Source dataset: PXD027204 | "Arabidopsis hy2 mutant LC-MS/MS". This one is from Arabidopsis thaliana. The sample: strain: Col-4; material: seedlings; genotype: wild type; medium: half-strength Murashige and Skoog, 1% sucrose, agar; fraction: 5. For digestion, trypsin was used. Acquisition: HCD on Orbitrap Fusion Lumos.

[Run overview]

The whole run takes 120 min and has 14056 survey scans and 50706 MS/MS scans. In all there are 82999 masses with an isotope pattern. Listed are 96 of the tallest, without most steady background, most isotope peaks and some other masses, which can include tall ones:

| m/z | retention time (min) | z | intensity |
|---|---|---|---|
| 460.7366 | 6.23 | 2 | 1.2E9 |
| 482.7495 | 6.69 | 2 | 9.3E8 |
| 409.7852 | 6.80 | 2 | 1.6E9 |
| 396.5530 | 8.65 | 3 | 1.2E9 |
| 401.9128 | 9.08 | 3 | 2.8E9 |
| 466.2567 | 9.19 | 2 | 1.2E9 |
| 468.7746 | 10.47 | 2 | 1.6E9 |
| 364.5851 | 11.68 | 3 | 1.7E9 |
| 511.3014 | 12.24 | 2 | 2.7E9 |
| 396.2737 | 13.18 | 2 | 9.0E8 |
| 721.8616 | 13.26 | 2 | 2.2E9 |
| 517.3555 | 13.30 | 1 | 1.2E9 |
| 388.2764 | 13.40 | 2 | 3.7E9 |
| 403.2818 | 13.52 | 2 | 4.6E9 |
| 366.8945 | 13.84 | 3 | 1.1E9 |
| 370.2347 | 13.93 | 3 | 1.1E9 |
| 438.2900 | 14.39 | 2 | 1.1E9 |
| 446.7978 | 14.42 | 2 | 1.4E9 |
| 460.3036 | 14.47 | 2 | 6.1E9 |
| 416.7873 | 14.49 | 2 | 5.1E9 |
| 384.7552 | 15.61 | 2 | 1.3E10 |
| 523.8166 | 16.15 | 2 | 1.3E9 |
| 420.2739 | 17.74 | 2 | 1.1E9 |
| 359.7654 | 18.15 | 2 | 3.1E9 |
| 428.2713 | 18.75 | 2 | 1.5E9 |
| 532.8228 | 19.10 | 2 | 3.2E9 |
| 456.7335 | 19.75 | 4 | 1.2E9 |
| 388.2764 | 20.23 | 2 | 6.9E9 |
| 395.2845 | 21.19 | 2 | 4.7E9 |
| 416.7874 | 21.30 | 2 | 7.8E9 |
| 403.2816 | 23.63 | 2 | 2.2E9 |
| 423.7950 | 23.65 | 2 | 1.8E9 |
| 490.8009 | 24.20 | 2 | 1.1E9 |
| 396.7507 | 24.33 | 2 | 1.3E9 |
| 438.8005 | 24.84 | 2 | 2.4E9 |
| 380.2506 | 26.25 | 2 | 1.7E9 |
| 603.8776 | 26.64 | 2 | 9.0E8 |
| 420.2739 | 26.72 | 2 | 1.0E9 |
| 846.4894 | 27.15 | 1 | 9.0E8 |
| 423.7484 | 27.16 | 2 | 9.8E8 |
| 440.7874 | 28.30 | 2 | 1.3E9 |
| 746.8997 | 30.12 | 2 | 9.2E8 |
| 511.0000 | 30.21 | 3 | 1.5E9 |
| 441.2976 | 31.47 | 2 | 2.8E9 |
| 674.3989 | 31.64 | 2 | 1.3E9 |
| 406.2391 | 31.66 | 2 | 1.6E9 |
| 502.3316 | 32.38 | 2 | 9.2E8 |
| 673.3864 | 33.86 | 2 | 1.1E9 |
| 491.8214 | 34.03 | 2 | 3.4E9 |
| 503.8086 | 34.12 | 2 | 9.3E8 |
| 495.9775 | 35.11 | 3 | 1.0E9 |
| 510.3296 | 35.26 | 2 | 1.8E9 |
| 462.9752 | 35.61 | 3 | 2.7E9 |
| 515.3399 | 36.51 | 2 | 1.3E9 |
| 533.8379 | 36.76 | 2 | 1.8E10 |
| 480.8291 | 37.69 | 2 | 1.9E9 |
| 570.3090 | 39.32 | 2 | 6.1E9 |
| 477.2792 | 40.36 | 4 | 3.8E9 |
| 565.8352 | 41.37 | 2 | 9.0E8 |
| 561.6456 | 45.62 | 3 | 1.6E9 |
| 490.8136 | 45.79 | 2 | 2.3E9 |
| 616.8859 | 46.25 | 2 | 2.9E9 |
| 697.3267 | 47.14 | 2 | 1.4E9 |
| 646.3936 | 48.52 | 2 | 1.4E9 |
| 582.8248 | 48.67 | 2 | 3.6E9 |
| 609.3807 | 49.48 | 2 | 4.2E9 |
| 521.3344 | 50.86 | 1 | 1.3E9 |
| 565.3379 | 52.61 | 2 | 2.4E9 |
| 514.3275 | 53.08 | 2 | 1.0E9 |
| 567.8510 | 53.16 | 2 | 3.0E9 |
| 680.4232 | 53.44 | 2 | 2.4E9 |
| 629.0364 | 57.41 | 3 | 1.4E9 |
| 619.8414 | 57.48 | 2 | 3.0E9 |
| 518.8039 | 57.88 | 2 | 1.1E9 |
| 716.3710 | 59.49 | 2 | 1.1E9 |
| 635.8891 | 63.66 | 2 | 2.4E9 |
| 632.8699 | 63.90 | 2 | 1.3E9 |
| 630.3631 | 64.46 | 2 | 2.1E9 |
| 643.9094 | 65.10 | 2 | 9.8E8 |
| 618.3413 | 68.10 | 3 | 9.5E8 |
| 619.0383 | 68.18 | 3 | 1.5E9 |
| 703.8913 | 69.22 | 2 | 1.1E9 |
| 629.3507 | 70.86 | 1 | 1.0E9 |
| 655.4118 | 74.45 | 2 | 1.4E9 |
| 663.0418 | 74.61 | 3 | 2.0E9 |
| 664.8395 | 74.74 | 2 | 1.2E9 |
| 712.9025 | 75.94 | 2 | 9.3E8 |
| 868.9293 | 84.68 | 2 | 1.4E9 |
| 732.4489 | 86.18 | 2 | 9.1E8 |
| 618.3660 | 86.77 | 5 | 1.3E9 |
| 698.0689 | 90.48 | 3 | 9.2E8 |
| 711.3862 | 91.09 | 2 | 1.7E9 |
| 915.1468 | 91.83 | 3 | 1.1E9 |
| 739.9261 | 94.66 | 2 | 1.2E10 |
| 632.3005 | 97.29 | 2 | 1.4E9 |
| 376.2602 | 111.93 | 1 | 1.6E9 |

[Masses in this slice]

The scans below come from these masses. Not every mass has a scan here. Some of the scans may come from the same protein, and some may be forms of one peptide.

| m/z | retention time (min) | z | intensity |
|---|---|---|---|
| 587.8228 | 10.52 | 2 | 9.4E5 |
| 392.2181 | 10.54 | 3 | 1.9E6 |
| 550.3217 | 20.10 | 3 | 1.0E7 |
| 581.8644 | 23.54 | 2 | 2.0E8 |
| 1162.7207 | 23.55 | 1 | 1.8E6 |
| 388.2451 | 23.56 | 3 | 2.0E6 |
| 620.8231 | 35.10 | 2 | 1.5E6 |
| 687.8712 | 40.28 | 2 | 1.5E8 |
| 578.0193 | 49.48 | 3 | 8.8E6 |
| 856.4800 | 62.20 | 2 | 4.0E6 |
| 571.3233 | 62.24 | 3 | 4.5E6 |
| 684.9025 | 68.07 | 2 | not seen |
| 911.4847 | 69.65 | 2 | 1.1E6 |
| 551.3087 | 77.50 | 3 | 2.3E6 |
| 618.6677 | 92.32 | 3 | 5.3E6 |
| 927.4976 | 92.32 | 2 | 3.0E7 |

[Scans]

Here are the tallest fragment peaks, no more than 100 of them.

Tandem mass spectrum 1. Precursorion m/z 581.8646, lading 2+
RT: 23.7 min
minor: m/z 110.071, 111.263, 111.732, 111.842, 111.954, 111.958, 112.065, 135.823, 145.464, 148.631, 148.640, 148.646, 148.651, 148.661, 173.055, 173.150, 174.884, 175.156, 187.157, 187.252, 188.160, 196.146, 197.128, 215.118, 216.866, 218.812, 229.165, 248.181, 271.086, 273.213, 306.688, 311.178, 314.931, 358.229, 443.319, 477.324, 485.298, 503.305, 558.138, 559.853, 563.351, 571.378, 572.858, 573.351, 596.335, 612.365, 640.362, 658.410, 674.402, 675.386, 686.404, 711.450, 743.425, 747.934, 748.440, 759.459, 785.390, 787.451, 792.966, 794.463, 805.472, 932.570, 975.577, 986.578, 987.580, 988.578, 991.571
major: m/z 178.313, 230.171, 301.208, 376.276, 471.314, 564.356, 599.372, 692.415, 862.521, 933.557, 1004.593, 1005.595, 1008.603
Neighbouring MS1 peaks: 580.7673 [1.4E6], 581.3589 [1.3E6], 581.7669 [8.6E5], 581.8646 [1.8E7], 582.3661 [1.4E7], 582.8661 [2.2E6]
Matches: {"[TMT6plex]-AGLQSTK[TMT6plex]": "99%"}
Source protein: Protease Do-like 1, chloroplastic (DEGP1, O22609)
Fragment annotation: 230.171 intact tag, 273.213 a1, 301.208 b1, 358.229 b2, 376.276 y1, 443.319 a3, 471.314 b3, 477.324 y2, 564.356 y3, 571.378 a4, 572.858 parent-H2O++, 573.351 parent-NH3++, 599.372 b4, 658.410 a5, 674.402 y4-H2O, 675.386 y4-NH3, 686.404 b5, 692.415 y4, 759.459 a6, 787.451 b6, 862.521 y6

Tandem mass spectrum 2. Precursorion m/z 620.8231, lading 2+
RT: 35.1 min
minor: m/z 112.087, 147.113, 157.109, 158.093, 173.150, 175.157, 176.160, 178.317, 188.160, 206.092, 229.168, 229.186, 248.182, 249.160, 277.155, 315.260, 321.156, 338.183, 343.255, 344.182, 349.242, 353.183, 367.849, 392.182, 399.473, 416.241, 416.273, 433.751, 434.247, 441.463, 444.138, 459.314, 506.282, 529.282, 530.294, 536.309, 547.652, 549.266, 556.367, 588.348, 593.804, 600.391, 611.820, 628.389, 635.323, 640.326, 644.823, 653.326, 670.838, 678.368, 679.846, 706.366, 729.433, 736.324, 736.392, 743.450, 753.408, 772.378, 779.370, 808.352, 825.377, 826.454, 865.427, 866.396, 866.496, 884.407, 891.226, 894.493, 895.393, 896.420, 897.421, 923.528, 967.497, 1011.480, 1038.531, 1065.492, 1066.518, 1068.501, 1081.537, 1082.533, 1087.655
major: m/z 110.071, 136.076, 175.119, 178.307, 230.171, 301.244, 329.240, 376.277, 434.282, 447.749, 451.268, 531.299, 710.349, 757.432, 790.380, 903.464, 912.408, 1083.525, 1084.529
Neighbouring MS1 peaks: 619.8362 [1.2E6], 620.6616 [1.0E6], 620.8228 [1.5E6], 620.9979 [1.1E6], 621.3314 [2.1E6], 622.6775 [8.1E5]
Matches: {"[TMT6plex]-VSN[Deamidated]GSDLYR": "99%"}
Source protein: Protease Do-like 1, chloroplastic (DEGP1, O22609)
Fragment annotation: 112.087 imm(R-NH3), 136.076 imm(Y), 157.109 y1-H2O, 158.093 y1-NH3, 175.119 y1, 230.171 intact tag, 249.160 internal-LY-CO, 277.155 internal-LY, 301.244 a1, 321.156 y2-NH3, 329.240 b1, 338.183 y2, 392.182 internal-DLY, 416.273 b2, 451.268 y3, 531.299 b3, 549.266 y4-NH3, 611.820 parent-H2O++, 653.326 y5, 710.349 y6, 790.380 b6, 808.352 y7-NH3, 825.377 y7, 903.464 b7, 912.408 y8, 1038.531 a8, 1066.518 b8

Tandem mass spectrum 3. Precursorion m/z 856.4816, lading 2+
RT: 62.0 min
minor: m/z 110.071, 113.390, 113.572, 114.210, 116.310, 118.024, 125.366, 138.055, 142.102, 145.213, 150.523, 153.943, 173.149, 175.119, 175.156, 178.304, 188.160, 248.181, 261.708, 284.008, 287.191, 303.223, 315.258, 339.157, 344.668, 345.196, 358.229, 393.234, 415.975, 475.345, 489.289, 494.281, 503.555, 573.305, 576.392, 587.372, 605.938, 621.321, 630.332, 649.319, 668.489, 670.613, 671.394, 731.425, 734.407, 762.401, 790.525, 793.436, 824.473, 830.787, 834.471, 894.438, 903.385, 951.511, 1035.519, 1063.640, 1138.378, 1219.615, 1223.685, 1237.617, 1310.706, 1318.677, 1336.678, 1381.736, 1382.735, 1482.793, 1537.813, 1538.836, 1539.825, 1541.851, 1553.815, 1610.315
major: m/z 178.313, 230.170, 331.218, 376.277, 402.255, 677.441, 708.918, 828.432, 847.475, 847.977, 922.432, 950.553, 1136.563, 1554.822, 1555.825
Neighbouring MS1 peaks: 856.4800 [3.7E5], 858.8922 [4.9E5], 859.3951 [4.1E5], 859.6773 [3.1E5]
Matches: {"[TMT6plex]-TASC[Carbamidomethyl]LC[Carbamidomethyl]LTTVK[TMT6plex]": "99%"}
Source protein: Large ribosomal subunit protein eL8z (RPL7AA, P49692)
Fragment annotation: 230.170 intact tag, 303.223 a1, 331.218 b1, 376.277 y1, 402.255 b2, 475.345 y2, 489.289 b3, 576.392 y3, 621.321 a4, 649.319 b4, 677.441 y4, 734.407 a5, 762.401 b5, 790.525 y5, 847.475 parent-H2O++, 847.977 parent-H2O++ 13C, 894.438 a6, 922.432 b6, 950.553 y6, 1035.519 b7, 1063.640 y7, 1136.563 b8, 1219.615 b9-H2O, 1237.617 b9, 1310.706 y9, 1318.677 b10-H2O, 1336.678 b10, 1381.736 y10, 1382.735 y10 13C

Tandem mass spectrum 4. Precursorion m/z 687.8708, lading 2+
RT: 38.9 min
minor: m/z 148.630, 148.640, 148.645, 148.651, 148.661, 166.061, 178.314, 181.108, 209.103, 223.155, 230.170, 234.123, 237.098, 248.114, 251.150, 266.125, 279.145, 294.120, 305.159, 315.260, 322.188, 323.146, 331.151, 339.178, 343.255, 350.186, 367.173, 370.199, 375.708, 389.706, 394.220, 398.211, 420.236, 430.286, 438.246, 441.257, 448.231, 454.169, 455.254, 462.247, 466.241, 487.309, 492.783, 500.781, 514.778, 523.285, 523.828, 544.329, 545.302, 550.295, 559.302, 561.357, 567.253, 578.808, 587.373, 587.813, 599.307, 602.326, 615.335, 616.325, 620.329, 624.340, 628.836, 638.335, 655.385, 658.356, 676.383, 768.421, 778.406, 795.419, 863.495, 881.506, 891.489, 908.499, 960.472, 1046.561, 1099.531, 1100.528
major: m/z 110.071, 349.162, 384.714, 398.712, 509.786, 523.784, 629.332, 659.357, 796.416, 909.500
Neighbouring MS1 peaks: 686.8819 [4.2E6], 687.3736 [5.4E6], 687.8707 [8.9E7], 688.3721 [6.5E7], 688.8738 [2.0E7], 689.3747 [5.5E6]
Matches: no reliable match

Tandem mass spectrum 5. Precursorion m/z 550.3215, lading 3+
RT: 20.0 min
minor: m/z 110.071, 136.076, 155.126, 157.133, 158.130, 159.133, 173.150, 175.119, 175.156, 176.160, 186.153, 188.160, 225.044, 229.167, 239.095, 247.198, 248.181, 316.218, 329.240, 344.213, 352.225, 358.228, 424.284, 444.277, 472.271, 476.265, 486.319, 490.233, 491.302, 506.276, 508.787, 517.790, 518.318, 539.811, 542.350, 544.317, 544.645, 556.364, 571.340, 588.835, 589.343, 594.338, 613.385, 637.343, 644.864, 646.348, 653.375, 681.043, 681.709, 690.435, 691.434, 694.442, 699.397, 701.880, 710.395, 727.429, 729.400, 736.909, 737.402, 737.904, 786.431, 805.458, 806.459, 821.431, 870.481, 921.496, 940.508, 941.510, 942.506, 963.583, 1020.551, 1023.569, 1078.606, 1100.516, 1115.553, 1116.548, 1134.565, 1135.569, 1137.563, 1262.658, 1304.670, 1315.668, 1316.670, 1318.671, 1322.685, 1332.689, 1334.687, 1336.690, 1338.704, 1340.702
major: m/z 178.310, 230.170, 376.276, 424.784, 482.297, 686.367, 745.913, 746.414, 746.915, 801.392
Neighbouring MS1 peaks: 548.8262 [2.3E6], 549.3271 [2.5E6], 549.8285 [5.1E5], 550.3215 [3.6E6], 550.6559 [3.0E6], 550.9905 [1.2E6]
Matches: no confident match

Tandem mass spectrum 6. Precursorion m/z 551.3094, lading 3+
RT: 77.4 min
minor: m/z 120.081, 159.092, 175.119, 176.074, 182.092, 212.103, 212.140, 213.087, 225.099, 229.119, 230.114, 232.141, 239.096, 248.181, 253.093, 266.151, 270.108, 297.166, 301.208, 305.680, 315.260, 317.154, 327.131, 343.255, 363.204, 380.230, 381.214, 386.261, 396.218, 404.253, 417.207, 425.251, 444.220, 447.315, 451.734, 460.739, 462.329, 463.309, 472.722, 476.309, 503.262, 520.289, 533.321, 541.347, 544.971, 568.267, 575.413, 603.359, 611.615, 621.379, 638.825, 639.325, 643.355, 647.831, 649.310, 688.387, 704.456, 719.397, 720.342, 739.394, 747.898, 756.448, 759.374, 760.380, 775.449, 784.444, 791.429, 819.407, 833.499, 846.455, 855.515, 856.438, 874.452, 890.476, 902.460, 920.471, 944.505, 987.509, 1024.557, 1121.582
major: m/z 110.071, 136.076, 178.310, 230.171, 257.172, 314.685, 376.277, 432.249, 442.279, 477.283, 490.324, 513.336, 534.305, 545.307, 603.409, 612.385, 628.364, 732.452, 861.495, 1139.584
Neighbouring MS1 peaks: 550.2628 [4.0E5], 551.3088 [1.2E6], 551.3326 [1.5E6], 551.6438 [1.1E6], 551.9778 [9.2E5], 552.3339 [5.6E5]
Matches: {"[TMT6plex]-LFLEEYDHK[TMT6plex]": "99%"}
Source protein: 2-(3-amino-3-carboxypropyl)histidine synthase subunit 1 (Q9FIT5)
Fragment annotation: 110.071 imm(H), 120.081 imm(F), 136.076 imm(Y), 225.099 internal-DH-CO, 230.171 intact tag, 253.093 internal-DH, 257.172 y2++, 305.680 y3-H2O++, 314.685 y3++, 315.260 a1, 343.255 b1, 376.277 y1, 396.218 y4++, 451.734 y5-H2O++, 460.739 y5++, 462.329 a2, 490.324 b2, 513.336 y2, 545.307 parent-H2O+++, 575.413 a3, 603.409 b3, 628.364 y3, 638.825 b8++, 639.325 b8++ 13C, 704.456 a4, 732.452 b4, 791.429 y4, 833.499 a5, 861.495 b5, 902.460 y5-H2O, 920.471 y5, 1024.557 b6, 1121.582 b7-H2O, 1139.584 b7

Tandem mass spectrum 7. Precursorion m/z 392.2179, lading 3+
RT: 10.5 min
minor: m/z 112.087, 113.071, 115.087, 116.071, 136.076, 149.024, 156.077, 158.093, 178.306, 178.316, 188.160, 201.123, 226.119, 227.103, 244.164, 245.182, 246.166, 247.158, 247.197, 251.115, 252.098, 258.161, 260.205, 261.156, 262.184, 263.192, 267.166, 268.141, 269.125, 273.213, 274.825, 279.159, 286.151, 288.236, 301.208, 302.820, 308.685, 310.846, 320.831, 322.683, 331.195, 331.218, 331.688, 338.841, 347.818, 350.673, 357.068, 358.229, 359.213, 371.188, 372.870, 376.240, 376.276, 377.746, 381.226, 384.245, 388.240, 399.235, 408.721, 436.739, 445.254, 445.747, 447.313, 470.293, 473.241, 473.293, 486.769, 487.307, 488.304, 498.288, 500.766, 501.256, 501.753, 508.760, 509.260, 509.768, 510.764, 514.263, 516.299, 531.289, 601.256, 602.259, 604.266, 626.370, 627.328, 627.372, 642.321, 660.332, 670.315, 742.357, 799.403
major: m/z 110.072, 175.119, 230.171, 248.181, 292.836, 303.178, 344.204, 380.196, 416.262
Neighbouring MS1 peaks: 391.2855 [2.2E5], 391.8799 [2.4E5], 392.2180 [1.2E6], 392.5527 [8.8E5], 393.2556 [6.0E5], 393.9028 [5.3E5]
Matches: {"[TMT6plex]-EREDLQR": "99%"}
Source protein: KRR1 family protein (At3g24080, F4J5D3)
Fragment annotation: 112.087 imm(R-NH3), 158.093 y1-NH3, 175.119 y1, 230.171 intact tag, 258.161 b2++, 286.151 y2-NH3, 303.178 y2, 322.683 b3++, 331.218 a1, 359.213 b1, 371.188 b4-H2O++, 380.196 b4++, 399.235 y3-NH3, 408.721 y6++, 416.262 y3, 436.739 b5++, 498.288 b2-NH3, 500.766 b6++, 514.263 y4-NH3, 531.289 y4, 627.328 b3-NH3, 642.321 y5-H2O, 660.332 y5, 742.357 b4-NH3, 799.403 y6-NH3

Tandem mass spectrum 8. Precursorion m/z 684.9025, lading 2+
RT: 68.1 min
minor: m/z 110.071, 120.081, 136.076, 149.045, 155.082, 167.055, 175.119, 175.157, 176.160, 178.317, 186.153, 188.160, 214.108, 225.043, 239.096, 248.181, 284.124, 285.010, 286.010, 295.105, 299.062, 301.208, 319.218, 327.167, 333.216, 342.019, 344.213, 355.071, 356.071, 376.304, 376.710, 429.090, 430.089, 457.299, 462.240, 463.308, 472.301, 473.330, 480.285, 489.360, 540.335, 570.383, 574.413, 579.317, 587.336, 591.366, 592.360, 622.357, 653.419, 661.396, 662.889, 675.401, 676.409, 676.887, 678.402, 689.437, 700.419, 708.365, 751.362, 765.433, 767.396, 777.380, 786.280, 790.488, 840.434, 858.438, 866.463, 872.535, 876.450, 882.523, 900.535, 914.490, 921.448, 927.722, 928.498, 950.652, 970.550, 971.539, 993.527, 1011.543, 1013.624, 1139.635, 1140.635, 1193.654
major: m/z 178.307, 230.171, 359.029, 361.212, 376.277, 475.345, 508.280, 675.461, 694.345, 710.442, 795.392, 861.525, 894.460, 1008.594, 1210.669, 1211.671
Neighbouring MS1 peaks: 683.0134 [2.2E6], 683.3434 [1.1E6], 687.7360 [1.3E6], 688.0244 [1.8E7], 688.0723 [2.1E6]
Matches: {"[TMT6plex]-MFADTVVK[TMT6plex]": "99%"}
Source protein: Abscisic acid receptor PYR1 (PYR1, O49686)
Fragment annotation: 120.081 imm(F), 230.171 intact tag, 333.216 a1, 361.212 b1, 376.277 y1, 475.345 y2, 480.285 a2, 508.280 b2, 574.413 y3, 579.317 b3, 675.461 y4, 694.345 b4, 767.396 a5, 777.380 b5-H2O, 790.488 y5, 795.392 b5, 861.525 y6, 866.463 a6, 876.450 b6-H2O, 894.460 b6, 993.527 b7, 1008.594 y7

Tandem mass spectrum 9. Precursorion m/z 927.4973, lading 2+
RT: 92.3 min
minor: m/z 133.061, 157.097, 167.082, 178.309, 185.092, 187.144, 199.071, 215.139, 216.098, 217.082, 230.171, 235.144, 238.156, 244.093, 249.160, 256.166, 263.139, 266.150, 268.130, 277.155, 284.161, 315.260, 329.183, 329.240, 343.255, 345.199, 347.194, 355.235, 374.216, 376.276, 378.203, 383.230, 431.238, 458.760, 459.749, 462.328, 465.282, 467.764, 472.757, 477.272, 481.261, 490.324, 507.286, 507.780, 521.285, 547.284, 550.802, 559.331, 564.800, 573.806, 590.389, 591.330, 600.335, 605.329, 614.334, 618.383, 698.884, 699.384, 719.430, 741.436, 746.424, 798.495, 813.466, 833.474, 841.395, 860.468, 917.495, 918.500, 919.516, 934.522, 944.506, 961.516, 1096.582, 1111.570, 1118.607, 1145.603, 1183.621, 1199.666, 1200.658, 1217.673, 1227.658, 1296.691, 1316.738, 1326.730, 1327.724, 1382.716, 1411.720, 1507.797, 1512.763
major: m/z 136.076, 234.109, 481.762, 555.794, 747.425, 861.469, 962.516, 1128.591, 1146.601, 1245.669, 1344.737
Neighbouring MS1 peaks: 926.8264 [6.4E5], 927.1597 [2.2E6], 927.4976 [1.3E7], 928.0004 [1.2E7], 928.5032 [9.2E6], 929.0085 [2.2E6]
Matches: {"[TMT6plex]-LFQENTPSVVYITN": "99%"}
Source protein: Protease Do-like 1, chloroplastic (DEGP1, O22609)
Fragment annotation: 133.061 y1, 136.076 imm(Y), 157.097 internal-PS-CO, 167.082 internal-PS-H2O, 185.092 internal-PS, 187.144 internal-IT-CO, 215.139 internal-IT, 216.098 y2-H2O, 217.082 y2-NH3, 230.171 intact tag, 234.109 y2, 235.144 internal-VY-CO, 244.093 internal-EN, 249.160 internal-YI-CO, 263.139 internal-VY, 266.150 internal-PSV-H2O, 277.155 internal-YI, 284.161 internal-PSV, 315.260 a1, 329.183 y3-H2O, 343.255 b1, 347.194 y3, 378.203 internal-YIT, 383.230 internal-PSVV, 462.328 a2, 477.272 internal-VYIT, 490.324 b2, 590.389 a3, 618.383 b3, 719.430 a4, 747.425 b4, 833.474 a5, 861.469 b5, 918.500 parent-H2O++, 934.522 a6, 944.506 b6-H2O, 962.516 b6, 1118.607 a8, 1128.591 b8-H2O, 1146.601 b8, 1217.673 a9, 1227.658 b9-H2O, 1245.669 b9, 1316.738 a10, 1326.730 b10-H2O, 1327.724 b10-NH3, 1344.737 b10, 1507.797 b11

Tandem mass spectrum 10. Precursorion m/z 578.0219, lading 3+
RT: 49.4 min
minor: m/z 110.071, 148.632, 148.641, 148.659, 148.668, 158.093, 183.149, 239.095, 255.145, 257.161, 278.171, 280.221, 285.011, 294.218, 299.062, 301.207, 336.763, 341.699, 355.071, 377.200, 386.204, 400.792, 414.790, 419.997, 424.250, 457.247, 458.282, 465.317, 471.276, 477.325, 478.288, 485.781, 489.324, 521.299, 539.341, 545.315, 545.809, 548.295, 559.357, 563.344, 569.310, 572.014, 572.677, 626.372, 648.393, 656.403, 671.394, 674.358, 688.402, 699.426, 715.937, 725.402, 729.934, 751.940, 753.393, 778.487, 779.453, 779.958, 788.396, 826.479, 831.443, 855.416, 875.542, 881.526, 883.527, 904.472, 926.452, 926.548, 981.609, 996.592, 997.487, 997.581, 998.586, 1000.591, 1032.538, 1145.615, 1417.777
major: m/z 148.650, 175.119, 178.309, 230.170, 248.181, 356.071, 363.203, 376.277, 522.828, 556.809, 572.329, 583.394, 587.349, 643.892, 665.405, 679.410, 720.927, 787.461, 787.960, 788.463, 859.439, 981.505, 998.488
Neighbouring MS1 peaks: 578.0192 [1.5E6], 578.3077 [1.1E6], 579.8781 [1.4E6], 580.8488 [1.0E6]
Matches: {"[TMT6plex]-K[TMT6plex]LQTDELATVR": "90%"}
Source protein: Protease Do-like 1, chloroplastic (DEGP1, O22609)
Fragment annotation: 158.093 y1-NH3, 175.119 y1, 230.170 intact tag, 257.161 y2-NH3, 294.218 b1++, 414.790 b3++, 465.317 b4++, 522.828 b5++, 559.357 y5, 572.014 parent-H2O+++, 587.349 b6++, 643.892 b7++, 679.410 b8++, 688.402 y6, 720.927 b9-H2O++, 729.934 b9++, 904.472 y8, 1032.538 y9, 1145.615 y10

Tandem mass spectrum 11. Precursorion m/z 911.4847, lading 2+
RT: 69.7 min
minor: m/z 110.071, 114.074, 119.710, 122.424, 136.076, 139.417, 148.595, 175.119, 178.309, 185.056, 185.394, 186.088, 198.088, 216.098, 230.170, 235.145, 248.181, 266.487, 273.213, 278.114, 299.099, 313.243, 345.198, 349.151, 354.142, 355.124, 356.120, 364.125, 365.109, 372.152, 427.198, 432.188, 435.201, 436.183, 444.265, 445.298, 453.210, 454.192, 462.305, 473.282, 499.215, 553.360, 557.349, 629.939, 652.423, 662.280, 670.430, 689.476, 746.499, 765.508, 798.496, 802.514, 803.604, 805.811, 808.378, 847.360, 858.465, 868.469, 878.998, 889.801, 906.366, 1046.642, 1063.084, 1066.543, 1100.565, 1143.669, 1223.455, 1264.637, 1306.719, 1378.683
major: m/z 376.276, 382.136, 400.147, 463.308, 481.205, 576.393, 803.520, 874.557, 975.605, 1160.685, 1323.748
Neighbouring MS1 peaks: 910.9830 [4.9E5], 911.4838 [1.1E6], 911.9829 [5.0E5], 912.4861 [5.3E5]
Matches: unassigned

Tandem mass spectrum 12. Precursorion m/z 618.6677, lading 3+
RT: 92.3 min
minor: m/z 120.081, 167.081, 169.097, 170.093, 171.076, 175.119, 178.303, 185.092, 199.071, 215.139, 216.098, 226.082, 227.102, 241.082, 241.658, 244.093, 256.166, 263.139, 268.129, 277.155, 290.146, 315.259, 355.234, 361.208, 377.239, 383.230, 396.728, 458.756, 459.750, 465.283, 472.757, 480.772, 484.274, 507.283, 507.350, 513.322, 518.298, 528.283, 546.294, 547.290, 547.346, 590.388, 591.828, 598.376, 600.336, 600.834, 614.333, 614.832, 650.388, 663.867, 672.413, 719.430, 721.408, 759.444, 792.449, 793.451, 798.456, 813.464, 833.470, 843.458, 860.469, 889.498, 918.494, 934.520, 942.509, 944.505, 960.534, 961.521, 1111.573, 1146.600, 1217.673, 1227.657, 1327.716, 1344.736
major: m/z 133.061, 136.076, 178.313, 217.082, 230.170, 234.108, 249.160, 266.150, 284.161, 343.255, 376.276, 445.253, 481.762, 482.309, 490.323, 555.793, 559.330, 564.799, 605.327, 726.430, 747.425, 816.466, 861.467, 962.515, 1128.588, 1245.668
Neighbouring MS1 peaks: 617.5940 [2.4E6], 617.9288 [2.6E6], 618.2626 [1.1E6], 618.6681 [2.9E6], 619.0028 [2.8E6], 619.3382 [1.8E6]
The same neutral mass as scan 9, in a different charge state and at about the same time. Shared peaks include scan 9's b4, b5, b6, b8, b9, b10, y1 and y2.
Matches: {"[TMT6plex]-LFQENTPSVVYITN": "99%"}
Source protein: Protease Do-like 1, chloroplastic (DEGP1, O22609)
Fragment annotation: 120.081 imm(F), 133.061 y1, 136.076 imm(Y), 167.081 internal-PS-H2O, 185.092 internal-PS, 215.139 internal-IT, 216.098 y2-H2O, 217.082 y2-NH3, 226.082 internal-EN-H2O, 230.170 intact tag, 234.108 y2, 244.093 internal-EN, 249.160 internal-YI-CO, 263.139 internal-VY, 266.150 internal-PSV-H2O, 277.155 internal-YI, 284.161 internal-PSV, 315.259 a1, 343.255 b1, 383.230 internal-PSVV, 490.323 b2, 546.294 internal-PSVVY, 590.388 a3, 719.430 a4, 747.425 b4, 833.470 a5, 843.458 b5-H2O, 861.467 b5, 934.520 a6, 944.505 b6-H2O, 962.515 b6, 1128.588 b8-H2O, 1146.600 b8, 1217.673 a9, 1227.657 b9-H2O, 1245.668 b9, 1327.716 b10-NH3, 1344.736 b10

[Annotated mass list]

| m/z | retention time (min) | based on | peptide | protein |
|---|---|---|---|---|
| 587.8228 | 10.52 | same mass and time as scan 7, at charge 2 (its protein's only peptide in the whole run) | [TMT6plex]-EREDLQR | KRR1 family protein (F4J5D3) (rests on one peptide) |
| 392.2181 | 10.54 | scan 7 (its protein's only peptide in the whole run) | [TMT6plex]-EREDLQR | KRR1 family protein (F4J5D3) (rests on one peptide) |
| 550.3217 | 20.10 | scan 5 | unlabelled | - |
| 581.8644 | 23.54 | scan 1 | [TMT6plex]-AGLQSTK[TMT6plex] | DEGP1 |
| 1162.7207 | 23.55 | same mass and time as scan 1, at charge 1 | [TMT6plex]-AGLQSTK[TMT6plex] | DEGP1 |
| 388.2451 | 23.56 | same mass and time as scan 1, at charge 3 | [TMT6plex]-AGLQSTK[TMT6plex] | DEGP1 |
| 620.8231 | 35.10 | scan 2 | [TMT6plex]-VSN[Deamidated]GSDLYR | DEGP1 |
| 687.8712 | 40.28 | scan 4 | unlabelled | - |
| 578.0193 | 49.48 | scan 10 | [TMT6plex]-K[TMT6plex]LQTDELATVR | DEGP1 |
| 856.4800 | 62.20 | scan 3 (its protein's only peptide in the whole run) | [TMT6plex]-TASC[Carbamidomethyl]LC[Carbamidomethyl]LTTVK[TMT6plex] | RPL7AA (rests on one peptide) |
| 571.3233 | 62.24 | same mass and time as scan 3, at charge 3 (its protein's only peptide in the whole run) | [TMT6plex]-TASC[Carbamidomethyl]LC[Carbamidomethyl]LTTVK[TMT6plex] | RPL7AA (rests on one peptide) |
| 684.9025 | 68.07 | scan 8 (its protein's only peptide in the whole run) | [TMT6plex]-MFADTVVK[TMT6plex] | PYR1 (rests on one peptide) |
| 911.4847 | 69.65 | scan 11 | unlabelled | - |
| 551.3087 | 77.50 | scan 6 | [TMT6plex]-LFLEEYDHK[TMT6plex] | 2-(3-amino-3-carboxypropyl)histidine synthase subunit 1 (Q9FIT5) |
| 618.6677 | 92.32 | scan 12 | [TMT6plex]-LFQENTPSVVYITN | DEGP1 |
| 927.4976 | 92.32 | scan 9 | [TMT6plex]-LFQENTPSVVYITN | DEGP1 |

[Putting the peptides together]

- Scans 1, 2, 9, 10 and 12: 4 peptides of Protease Do-like 1, chloroplastic (DEGP1, O22609). These scans cover residues 113-137, 369-375 and 396-404 of its 439 residues.